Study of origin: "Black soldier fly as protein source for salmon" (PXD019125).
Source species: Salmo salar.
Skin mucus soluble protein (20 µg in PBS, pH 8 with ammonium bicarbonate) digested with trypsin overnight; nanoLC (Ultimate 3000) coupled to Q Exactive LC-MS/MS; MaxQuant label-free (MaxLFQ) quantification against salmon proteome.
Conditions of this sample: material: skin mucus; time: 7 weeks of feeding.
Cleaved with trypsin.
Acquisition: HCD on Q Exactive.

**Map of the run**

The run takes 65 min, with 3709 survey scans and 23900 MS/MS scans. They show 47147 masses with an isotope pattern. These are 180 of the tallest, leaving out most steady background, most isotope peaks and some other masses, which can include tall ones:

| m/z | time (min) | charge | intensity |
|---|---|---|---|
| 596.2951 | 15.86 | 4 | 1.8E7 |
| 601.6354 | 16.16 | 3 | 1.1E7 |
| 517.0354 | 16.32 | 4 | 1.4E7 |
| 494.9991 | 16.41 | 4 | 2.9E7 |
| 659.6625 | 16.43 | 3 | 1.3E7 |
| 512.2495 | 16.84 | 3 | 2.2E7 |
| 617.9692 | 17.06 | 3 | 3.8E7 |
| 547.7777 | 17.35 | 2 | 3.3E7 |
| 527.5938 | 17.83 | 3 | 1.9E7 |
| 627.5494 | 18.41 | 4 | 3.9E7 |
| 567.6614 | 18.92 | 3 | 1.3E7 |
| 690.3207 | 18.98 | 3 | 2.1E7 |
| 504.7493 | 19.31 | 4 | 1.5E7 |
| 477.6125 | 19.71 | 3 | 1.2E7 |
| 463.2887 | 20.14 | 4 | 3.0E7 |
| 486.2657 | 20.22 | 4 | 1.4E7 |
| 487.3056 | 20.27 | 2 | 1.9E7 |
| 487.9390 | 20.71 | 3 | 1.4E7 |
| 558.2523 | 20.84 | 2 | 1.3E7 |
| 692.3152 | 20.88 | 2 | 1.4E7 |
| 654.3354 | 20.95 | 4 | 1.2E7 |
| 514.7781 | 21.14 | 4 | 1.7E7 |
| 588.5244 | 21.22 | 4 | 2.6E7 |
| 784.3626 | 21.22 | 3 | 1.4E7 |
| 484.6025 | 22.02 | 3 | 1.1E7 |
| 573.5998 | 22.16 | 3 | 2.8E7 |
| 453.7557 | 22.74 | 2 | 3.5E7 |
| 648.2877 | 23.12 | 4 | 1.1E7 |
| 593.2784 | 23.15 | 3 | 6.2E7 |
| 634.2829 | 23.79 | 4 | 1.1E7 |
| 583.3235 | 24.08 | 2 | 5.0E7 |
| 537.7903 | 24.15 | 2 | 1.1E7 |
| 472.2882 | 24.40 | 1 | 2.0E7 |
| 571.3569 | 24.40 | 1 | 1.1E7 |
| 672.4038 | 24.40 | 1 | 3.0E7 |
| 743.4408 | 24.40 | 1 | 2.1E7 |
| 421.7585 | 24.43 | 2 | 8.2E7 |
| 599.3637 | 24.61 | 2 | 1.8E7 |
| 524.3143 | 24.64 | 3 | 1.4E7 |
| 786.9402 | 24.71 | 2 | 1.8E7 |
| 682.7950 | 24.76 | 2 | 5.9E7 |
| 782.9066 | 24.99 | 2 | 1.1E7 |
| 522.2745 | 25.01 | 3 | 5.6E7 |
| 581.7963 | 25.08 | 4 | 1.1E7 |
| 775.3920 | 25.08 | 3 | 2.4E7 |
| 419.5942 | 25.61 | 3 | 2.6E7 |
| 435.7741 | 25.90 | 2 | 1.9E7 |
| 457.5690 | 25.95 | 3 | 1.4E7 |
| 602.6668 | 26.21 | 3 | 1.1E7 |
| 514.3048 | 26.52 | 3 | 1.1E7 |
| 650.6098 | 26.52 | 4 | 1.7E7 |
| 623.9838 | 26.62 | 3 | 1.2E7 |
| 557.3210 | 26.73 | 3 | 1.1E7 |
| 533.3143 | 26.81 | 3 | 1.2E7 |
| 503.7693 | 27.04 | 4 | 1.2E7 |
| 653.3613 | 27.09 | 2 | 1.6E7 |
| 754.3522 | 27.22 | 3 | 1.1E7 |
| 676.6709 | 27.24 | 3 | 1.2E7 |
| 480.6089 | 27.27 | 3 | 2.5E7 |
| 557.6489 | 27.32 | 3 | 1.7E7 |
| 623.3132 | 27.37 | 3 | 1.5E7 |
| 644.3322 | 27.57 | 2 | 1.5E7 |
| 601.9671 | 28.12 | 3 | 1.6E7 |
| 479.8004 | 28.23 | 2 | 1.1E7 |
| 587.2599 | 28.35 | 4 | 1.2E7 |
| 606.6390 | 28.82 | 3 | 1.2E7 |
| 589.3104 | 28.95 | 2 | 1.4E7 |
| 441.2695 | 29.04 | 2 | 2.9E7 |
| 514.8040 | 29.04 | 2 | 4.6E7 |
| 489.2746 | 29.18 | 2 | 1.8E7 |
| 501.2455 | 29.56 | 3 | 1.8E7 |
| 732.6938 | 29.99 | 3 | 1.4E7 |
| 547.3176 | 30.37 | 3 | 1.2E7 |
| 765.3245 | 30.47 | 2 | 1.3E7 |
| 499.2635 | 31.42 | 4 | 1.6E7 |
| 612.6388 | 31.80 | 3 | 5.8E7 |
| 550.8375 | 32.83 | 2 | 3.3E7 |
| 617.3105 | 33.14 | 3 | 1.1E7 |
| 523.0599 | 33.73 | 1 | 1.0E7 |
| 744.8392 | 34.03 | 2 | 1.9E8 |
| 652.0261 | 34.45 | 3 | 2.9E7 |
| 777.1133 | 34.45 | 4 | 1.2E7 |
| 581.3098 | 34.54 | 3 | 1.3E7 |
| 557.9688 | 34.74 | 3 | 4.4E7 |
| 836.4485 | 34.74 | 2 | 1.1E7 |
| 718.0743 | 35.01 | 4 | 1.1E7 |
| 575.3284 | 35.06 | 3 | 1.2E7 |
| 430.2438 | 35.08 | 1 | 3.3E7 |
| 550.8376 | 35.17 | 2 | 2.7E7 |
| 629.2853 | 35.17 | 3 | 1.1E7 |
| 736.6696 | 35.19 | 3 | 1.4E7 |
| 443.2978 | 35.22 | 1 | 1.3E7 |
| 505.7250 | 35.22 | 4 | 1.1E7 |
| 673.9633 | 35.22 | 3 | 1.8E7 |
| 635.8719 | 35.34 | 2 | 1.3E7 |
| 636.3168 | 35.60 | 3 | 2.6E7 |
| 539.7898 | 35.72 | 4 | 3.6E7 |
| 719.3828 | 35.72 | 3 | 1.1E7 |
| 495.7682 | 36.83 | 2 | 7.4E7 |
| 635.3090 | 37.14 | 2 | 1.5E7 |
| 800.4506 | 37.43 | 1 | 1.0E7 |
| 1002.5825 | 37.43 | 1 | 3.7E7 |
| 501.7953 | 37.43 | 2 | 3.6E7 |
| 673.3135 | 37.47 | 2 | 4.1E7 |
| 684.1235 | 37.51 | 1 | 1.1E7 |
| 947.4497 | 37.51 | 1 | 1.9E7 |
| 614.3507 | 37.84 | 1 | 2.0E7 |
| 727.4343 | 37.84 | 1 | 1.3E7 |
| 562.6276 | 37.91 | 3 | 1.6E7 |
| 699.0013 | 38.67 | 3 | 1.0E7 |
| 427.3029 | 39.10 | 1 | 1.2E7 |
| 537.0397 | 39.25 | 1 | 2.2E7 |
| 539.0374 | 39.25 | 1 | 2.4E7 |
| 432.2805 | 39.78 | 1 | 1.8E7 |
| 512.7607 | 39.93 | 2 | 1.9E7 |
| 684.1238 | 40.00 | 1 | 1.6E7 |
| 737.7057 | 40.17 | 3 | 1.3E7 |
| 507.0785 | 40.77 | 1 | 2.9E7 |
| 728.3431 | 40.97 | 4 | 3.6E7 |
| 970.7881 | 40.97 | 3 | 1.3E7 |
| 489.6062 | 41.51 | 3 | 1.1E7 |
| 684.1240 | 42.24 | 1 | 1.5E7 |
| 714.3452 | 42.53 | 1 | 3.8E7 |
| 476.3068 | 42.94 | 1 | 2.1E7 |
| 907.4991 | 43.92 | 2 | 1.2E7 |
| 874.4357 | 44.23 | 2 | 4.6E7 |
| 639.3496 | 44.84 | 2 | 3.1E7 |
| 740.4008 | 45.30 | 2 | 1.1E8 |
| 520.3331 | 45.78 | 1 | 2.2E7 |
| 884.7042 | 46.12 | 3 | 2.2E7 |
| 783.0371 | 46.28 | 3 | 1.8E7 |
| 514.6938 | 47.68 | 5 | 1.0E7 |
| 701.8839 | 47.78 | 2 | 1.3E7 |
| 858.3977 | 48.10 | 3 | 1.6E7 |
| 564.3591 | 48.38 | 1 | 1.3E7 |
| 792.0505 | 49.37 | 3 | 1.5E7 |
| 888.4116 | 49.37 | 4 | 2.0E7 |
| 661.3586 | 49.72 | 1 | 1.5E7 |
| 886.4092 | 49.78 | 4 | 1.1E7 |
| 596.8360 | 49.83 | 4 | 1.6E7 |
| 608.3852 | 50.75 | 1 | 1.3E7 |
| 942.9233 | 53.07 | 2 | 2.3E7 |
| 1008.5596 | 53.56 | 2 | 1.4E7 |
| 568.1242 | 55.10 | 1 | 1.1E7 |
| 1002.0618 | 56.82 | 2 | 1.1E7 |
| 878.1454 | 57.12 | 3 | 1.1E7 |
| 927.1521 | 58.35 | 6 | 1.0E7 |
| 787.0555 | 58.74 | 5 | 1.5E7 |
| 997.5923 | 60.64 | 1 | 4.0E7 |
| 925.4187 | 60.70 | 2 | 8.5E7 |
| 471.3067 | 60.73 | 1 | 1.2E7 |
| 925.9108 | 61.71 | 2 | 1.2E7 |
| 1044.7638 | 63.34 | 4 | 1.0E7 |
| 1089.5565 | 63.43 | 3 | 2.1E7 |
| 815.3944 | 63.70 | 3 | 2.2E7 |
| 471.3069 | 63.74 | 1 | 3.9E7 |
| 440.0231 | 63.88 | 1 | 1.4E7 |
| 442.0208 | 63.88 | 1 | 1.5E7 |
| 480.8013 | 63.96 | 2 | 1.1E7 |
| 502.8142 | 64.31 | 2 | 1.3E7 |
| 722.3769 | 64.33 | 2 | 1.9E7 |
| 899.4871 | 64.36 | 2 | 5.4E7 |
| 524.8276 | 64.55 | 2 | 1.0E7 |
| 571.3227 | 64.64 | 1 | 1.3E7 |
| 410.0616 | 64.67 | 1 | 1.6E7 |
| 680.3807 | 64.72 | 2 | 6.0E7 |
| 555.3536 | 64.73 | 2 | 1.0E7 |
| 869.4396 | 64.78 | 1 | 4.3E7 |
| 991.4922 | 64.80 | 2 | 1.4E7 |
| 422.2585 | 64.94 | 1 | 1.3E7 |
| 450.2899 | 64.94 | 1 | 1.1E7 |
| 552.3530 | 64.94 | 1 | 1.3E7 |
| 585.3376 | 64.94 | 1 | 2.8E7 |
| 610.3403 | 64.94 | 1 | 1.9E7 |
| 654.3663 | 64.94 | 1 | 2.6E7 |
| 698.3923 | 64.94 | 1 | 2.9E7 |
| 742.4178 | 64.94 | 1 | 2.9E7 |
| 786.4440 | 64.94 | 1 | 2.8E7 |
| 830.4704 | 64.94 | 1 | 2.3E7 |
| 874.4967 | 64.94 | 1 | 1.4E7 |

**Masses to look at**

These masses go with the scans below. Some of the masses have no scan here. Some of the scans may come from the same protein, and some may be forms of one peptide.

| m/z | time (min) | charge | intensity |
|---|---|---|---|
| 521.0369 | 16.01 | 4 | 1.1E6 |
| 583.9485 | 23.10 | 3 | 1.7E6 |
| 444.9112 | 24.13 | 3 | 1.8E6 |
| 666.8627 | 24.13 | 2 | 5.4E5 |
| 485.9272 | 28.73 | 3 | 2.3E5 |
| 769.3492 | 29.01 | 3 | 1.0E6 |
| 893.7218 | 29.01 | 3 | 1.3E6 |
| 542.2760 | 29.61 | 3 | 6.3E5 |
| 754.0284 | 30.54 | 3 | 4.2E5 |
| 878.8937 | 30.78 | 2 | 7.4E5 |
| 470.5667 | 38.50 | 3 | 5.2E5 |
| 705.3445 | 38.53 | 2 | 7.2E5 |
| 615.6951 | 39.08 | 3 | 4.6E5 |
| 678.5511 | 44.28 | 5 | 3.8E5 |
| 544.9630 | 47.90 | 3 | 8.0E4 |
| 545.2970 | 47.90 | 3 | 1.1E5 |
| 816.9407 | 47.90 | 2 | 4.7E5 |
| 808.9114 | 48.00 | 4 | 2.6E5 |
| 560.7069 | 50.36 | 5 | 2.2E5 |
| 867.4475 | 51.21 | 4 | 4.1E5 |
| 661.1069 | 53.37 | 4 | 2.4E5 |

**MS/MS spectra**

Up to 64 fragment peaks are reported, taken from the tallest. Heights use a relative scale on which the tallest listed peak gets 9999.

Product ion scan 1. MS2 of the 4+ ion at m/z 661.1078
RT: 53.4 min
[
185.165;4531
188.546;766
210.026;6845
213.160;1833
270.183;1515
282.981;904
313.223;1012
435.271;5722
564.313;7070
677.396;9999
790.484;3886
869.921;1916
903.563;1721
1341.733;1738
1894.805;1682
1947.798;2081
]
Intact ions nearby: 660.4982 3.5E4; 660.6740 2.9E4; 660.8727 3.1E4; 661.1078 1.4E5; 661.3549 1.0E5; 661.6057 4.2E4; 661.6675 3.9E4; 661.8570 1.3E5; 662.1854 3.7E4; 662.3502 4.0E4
Fragment ions: 435.271: y3, 564.313: y4, 677.396: y5, 790.484: y6, 903.563: y7, 213.160: b2, 270.183: b3, 869.921: b16(2+), 185.165: a2
Proposed sequence: IVGAWDSEKHISQGTEILIEFIR
Chance of being right: 0.90

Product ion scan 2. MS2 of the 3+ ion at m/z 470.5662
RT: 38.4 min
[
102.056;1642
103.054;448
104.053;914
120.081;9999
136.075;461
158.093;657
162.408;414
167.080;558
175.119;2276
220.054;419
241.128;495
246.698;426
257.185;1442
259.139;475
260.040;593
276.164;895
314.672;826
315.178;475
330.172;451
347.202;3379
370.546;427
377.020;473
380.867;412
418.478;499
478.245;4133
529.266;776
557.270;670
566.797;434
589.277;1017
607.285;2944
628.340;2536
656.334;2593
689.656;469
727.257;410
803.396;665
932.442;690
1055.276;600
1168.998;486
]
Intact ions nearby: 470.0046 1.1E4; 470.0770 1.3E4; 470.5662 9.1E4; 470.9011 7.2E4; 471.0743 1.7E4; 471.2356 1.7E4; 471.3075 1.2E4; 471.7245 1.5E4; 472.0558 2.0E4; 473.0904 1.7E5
Fragment ions: 175.119: y1, 276.164: y2, 347.202: y3, 478.245: y4, 607.285: y5, 557.270: b5, 656.334: b6, 803.396: b7, 932.442: b8, 158.093: y1-NH3, 259.139: y2-NH3, 330.172: y3-NH3, 589.277: y5-H2O, 628.340: a6, 102.056: Imm-E, 104.053: Imm-M, 120.081: Imm-F
Proposed sequence: DGVREVFEMATR
Chance of being right: 0.99

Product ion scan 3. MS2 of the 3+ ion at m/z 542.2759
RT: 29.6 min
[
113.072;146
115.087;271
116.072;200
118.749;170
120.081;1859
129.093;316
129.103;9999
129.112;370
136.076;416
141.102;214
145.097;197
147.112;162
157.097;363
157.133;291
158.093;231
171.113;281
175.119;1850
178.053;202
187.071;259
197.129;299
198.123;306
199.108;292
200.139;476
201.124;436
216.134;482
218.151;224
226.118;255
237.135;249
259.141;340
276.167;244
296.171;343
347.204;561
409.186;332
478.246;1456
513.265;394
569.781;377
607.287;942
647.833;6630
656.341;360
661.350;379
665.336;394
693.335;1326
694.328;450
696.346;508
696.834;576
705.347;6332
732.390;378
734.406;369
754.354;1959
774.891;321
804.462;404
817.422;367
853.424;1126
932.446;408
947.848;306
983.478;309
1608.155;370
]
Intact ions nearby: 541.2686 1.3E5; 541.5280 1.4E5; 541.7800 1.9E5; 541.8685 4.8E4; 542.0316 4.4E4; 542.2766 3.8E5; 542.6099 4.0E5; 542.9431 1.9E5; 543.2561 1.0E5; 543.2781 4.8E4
Against scan 2, the neutral mass is about 215.13 Da heavier. The peaks in common include that scan's y1, y2, y3, y4 and y5.
Fragment ions: 175.119: y1, 276.167: y2, 347.204: y3, 478.246: y4, 607.287: y5, 754.354: y6, 853.424: y7, 569.781: y9(2+), 647.833: y11(2+), 705.347: y12(2+), 513.265: y13(3+), 216.134: b2, 158.093: y1-NH3, 259.141: y2-NH3, 696.346: y12-H2O(2+), 696.834: y12-NH3(2+), 198.123: b2-H2O, 199.108: b2-NH3, 129.103: internal GV-CO, 157.097: internal GV, 120.081: Imm-F, 129.112: Imm-R
Proposed sequence: SKDGVREVFEMATR
Chance of being right: 0.99

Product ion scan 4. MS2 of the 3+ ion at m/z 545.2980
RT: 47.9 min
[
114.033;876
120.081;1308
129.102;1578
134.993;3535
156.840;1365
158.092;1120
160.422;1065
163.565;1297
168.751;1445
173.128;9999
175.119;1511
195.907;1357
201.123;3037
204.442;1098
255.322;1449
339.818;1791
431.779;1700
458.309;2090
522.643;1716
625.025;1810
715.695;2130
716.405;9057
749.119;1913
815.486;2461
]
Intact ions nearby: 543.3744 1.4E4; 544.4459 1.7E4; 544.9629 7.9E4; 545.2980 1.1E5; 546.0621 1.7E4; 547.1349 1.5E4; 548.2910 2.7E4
Fragment ions: 175.119: y1, 458.309: y4, 716.405: y7, 201.123: b2, 158.092: y1-NH3, 173.128: a2
Proposed sequence: SLAQSMVTVGNSLGIR isolated at M+1
Chance of being right: 0.90

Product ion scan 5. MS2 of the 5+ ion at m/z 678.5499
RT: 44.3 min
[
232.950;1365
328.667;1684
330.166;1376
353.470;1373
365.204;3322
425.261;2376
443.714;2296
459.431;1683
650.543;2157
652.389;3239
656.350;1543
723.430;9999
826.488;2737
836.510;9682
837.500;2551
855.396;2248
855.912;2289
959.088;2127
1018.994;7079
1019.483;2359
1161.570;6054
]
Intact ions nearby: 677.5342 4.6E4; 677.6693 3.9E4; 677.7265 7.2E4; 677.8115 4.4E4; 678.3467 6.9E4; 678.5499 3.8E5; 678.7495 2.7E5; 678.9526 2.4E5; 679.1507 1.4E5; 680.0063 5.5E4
Fragment ions: 425.261: y3, 652.389: y5, 723.430: y6, 836.510: y7, 365.204: b3, 328.667: b5(2+), 443.714: b7(2+), 855.396: b15(2+), 1018.994: b18(2+), 1161.570: b21(2+)
Proposed sequence: RAHYQTELETQGHGTVLDIDGMVIAQVLHR isolated at M+1
Chance of being right: 0.90

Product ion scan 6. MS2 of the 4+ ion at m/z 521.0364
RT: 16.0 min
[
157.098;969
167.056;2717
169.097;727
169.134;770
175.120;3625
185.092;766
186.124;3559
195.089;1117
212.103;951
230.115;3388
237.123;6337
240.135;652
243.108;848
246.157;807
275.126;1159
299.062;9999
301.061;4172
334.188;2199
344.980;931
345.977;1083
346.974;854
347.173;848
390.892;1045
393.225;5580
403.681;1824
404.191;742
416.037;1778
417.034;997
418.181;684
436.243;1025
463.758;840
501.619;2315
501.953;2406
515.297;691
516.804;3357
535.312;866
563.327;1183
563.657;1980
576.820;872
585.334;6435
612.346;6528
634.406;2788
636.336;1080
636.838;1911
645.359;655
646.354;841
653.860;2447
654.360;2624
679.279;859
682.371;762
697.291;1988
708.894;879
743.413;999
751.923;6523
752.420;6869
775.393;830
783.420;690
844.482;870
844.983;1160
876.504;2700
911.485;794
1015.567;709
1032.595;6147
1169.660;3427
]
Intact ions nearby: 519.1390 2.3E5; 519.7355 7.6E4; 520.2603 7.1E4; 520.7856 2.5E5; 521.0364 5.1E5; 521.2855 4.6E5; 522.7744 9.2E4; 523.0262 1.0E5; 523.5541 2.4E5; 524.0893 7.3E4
Fragment ions: 175.120: y1, 246.157: y2, 393.225: y3, 634.406: y5, 876.504: y7, 1032.595: y9, 516.804: y9(2+), 1169.660: y10, 585.334: y10(2+), 653.860: y11(2+), 436.243: y11(3+), 751.923: y13(2+), 501.619: y13(3+), 844.482: y15(2+), 563.327: y15(3+), 230.115: b3, 911.485: b9, 1015.567: y9-NH3, 576.820: y10-NH3(2+), 743.413: y13-NH3(2+), 212.103: b3-H2O, 157.098: internal GV, 186.124: internal GK, 195.089: internal HG, 243.108: internal NQ, 275.126: internal HH, 334.188: internal PVH, 501.953: y13(3+) 13C, 563.657: y15(3+) 13C, 654.360: y11(2+) 13C, 752.420: y13(2+) 13C, 844.983: y15(2+) 13C
Proposed sequence: GATYGKPVHHGVNQIKFAR isolated at M+1
Chance of being right: 0.99

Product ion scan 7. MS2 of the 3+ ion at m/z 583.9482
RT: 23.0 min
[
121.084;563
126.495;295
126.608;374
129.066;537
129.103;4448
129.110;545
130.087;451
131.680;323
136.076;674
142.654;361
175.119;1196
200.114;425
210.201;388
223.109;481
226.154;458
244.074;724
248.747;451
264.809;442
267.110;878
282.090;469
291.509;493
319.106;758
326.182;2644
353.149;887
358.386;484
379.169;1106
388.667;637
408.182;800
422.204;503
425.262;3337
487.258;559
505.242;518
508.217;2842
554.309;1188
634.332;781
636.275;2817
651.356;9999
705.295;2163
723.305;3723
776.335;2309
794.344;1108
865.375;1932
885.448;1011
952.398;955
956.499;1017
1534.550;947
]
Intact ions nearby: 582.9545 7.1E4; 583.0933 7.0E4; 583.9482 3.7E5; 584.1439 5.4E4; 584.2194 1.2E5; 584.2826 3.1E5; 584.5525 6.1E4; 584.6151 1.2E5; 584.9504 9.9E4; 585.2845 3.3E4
Fragment ions: 175.119: y1, 425.262: y3, 554.309: y4, 651.356: y5, 326.182: y5(2+), 885.448: y7, 956.499: y8, 379.169: b3, 508.217: b4, 636.275: b5, 723.305: b6, 794.344: b7, 865.375: b8, 952.398: b9, 634.332: y5-NH3, 705.295: b6-H2O, 353.149: b6-H2O(2+), 776.335: b7-H2O, 388.667: b7-H2O(2+), 267.110: internal HE
Proposed sequence: [Acetyl]-AQHEQSAASFPEHIR
Chance of being right: 0.99

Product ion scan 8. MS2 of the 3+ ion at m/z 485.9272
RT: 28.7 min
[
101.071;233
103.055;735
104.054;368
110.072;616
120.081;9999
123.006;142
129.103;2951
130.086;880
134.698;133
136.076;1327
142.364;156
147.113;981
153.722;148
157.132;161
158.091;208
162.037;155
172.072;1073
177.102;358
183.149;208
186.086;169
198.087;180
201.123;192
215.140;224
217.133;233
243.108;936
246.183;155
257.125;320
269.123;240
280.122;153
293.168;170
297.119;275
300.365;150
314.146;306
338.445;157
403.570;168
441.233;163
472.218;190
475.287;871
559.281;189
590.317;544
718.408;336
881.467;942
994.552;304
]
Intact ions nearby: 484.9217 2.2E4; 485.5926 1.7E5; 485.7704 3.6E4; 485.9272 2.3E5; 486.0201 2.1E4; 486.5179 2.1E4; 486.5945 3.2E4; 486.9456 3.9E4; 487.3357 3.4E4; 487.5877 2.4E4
Fragment ions: 147.113: y1, 475.287: y5, 590.317: y6, 718.408: y7, 881.467: y8, 441.233: y8(2+), 994.552: y9, 129.103: y1-H2O, 130.086: y1-NH3, 201.123: y2-NH3, 177.102: a2, 158.091: internal NA-CO, 172.072: internal GN, 186.086: internal NA, 243.108: internal GNA, 257.125: internal NAA, 314.146: internal GNAA, 120.081: Imm-F, 136.076: Imm-Y
Proposed sequence: FGNAALYKDLGSAK isolated at M+1
Chance of being right: 0.90

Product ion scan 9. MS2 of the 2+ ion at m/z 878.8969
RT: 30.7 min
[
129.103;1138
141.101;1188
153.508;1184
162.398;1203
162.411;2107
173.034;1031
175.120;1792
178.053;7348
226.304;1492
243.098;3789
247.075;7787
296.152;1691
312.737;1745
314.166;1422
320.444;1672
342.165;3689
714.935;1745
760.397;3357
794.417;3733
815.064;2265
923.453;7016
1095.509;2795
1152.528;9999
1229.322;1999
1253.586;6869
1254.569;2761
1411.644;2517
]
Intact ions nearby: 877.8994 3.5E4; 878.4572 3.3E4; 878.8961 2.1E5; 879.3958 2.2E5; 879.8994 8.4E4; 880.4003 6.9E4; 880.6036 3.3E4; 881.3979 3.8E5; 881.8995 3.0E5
Fragment ions: 175.120: y1, 760.397: y7, 923.453: y8, 1095.509: y10, 1152.528: y11, 1253.586: y12, 1411.644: y14, 247.075: b2
Proposed sequence: MDVGTTGGDYSNDVVAR
Chance of being right: 0.99

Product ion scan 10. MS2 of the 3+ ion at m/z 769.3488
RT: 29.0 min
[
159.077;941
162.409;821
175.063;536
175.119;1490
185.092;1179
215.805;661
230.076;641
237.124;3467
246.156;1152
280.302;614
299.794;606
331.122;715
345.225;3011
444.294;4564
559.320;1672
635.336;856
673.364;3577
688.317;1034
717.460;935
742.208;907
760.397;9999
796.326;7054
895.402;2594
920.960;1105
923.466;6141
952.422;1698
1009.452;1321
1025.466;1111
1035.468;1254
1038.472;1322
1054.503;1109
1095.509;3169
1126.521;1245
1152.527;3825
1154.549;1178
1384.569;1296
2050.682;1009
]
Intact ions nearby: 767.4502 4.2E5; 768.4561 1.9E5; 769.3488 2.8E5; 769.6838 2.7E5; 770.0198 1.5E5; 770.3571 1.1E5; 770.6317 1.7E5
Relative to scan 9, the neutral mass is about 549.25 Da heavier. Shared peaks include that scan's y1, y7, y8, y10 and y11. Shifted by that mass: that scan's b2 to 796.326 (b6 here).
Fragment ions: 175.119: y1, 246.156: y2, 345.225: y3, 444.294: y4, 559.320: y5, 673.364: y6, 760.397: y7, 923.466: y8, 1095.509: y10, 1152.527: y11, 796.326: b6, 895.402: b7, 952.422: b8, 1035.468: b9-H2O, 237.124: a2, 159.077: internal GT, 230.076: internal ND
Proposed sequence: TYERMDVGTTGGDYSNDVVAR
Chance of being right: 0.99

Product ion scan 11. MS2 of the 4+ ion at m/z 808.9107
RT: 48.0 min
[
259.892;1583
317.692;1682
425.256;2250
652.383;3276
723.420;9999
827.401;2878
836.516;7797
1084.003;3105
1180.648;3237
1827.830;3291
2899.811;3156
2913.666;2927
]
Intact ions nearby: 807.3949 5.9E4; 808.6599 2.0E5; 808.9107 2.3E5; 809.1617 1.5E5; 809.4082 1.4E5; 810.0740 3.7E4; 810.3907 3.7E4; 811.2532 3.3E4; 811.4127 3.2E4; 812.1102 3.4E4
Fragment ions: 425.256: y3, 652.383: y5, 723.420: y6, 836.516: y7
Proposed sequence: AHYQTELETQGHGTVLDIDGMVIAQVLHR isolated at M+1
Chance of being right: 0.60

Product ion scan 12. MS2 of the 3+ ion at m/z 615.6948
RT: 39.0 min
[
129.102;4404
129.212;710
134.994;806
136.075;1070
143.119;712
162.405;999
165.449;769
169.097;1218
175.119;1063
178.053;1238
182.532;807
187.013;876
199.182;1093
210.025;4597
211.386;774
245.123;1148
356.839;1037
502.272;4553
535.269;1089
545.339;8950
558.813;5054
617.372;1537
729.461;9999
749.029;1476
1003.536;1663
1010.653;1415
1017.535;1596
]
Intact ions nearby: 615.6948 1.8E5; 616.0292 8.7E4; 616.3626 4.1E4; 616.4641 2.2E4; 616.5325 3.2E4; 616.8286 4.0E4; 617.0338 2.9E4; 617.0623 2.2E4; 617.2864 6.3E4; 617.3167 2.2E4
Fragment ions: 175.119: y1, 545.339: y5, 729.461: y7, 1010.653: y10, 1003.536: b10, 502.272: b10(2+), 558.813: b11(2+), 245.123: y2-NH3, 129.102: a2, 169.097: internal PA
Proposed sequence: VGQKHGLDPAIIAGIISR
Chance of being right: 0.90

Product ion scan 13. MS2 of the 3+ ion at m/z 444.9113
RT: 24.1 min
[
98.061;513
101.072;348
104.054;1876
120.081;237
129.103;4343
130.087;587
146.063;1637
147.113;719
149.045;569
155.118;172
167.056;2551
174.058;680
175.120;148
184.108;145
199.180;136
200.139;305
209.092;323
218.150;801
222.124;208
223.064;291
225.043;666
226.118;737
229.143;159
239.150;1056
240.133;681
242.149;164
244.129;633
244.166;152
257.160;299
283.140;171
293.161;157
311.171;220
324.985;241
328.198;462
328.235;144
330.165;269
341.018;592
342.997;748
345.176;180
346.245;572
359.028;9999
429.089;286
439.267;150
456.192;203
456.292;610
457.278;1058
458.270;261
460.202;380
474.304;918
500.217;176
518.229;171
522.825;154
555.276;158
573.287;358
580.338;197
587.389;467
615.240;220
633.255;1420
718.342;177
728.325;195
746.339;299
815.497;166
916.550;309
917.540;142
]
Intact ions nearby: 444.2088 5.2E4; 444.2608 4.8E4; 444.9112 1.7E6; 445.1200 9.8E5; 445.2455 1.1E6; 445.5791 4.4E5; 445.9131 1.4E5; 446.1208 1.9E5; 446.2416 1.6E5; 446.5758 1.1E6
Fragment ions: 147.113: y1, 218.150: y2, 346.245: y3, 474.304: y4, 587.389: y5, 815.497: y7, 916.550: y8, 522.825: y9(2+), 580.338: y10(2+), 174.058: b1, 209.092: b3(2+), 518.229: b4, 633.255: b5, 746.339: b6, 129.103: y1-H2O, 130.087: y1-NH3, 200.139: y2-H2O, 328.235: y3-H2O, 456.292: y4-H2O, 457.278: y4-NH3, 229.143: y4-NH3(2+), 500.217: b4-H2O, 615.240: b5-H2O, 728.325: b6-H2O, 146.063: a1, 718.342: a6, 328.198: internal QKA, 330.165: internal TDL, 345.176: internal DKT, 460.202: internal DKTD, 101.072: Imm-Q, 104.054: Imm-M
Proposed sequence: [Acetyl]-MDKTDLIQKAK
Chance of being right: 0.99

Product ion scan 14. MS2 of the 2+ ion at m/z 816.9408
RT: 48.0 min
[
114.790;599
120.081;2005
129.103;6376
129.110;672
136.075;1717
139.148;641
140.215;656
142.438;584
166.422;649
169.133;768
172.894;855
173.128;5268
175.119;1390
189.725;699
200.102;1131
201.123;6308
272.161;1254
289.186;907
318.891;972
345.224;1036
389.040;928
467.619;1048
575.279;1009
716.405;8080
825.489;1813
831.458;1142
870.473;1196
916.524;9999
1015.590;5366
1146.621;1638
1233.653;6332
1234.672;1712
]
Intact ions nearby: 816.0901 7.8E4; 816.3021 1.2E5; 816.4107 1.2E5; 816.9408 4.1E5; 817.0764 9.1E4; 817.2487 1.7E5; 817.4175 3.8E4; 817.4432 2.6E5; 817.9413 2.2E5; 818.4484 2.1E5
Fragment ions: 175.119: y1, 345.224: y3, 716.405: y7, 916.524: y9, 1015.590: y10, 1146.621: y11, 1233.653: y12, 201.123: b2, 272.161: b3, 173.128: a2, 200.102: internal AQ
Proposed sequence: SLAQSMVTVGNSLGIR
Chance of being right: 0.99

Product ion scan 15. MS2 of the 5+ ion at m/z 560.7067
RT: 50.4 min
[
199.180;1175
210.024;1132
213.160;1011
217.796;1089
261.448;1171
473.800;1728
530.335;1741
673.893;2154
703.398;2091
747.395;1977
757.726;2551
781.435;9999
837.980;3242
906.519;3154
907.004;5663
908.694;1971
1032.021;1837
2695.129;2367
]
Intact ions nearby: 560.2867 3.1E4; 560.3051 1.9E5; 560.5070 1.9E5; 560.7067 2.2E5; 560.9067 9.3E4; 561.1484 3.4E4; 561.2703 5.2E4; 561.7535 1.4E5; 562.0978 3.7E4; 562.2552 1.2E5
Fragment ions: 473.800: y7(2+), 530.335: y8(2+), 673.893: y11(2+), 781.435: y13(2+), 837.980: y14(2+), 906.519: y15(2+), 213.160: b2, 703.398: y5-NH3
Proposed sequence: IVGAWDSEKHISQGTEILIEFIRR isolated at M+2
Chance of being right: 0.90

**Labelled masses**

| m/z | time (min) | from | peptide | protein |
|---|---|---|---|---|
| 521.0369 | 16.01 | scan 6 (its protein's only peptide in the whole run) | GATYGKPVHHGVNQIKFAR isolated at M+1 | RL15 (rests on one peptide) |
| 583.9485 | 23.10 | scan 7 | [Acetyl]-AQHEQSAASFPEHIR | Thymidine phosphorylase (A0ABM3F599) |
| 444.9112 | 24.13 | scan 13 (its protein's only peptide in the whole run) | [Acetyl]-MDKTDLIQKAK | 143B1 (rests on one peptide) |
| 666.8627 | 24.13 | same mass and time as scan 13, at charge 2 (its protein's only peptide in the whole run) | [Acetyl]-MDKTDLIQKAK | 143B1 (rests on one peptide) |
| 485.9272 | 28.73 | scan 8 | FGNAALYKDLGSAK isolated at M+1 | Thymidine phosphorylase (A0ABM3F599) |
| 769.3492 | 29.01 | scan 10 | TYERMDVGTTGGDYSNDVVAR | lysG |
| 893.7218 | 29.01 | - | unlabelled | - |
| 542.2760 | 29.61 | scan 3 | SKDGVREVFEMATR | Transforming protein RhoA (A0A1S3P6B5) |
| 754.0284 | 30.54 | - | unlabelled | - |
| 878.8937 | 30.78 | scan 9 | MDVGTTGGDYSNDVVAR | lysG |
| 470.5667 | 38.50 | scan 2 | DGVREVFEMATR | Transforming protein RhoA (A0A1S3P6B5) |
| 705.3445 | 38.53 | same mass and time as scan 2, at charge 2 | DGVREVFEMATR | Transforming protein RhoA (A0A1S3P6B5) |
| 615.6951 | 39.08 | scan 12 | VGQKHGLDPAIIAGIISR | lysG |
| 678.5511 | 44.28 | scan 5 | RAHYQTELETQGHGTVLDIDGMVIAQVLHR isolated at M+1 | Thymidine phosphorylase (A0ABM3F599) |
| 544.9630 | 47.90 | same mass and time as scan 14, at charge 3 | SLAQSMVTVGNSLGIR | Thymidine phosphorylase (A0ABM3F599) |
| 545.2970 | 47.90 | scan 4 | SLAQSMVTVGNSLGIR isolated at M+1 | Thymidine phosphorylase (A0ABM3F599) |
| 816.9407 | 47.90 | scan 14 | SLAQSMVTVGNSLGIR | Thymidine phosphorylase (A0ABM3F599) |
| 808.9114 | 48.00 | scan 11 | AHYQTELETQGHGTVLDIDGMVIAQVLHR isolated at M+1 (uncertain) | Thymidine phosphorylase (A0ABM3F599), if the peptide is right |
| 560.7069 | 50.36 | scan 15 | IVGAWDSEKHISQGTEILIEFIRR isolated at M+2 | lysG |
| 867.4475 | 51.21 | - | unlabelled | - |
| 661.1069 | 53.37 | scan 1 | IVGAWDSEKHISQGTEILIEFIR | lysG |

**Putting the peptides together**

- Scans 1, 9, 10, 12 and 15: 5 peptides of Lysozyme g (lysG, A6PZ97). These scans cover residues 70-87, 118-141 and 171-191 of its 200 residues.
- Scans 2 and 3: 2 peptides of Transforming protein RhoA (LOC106583462, A0A1S3P6B5). These scans cover residues 163-176 of its 193 residues.
- Scans 4, 5, 7, 8 and 14: 4 peptides of Thymidine phosphorylase (LOC123743819, A0ABM3F599). These scans cover residues 56-70, 265-294 and 402-431 of its 507 residues. Scan 11 may belong here too.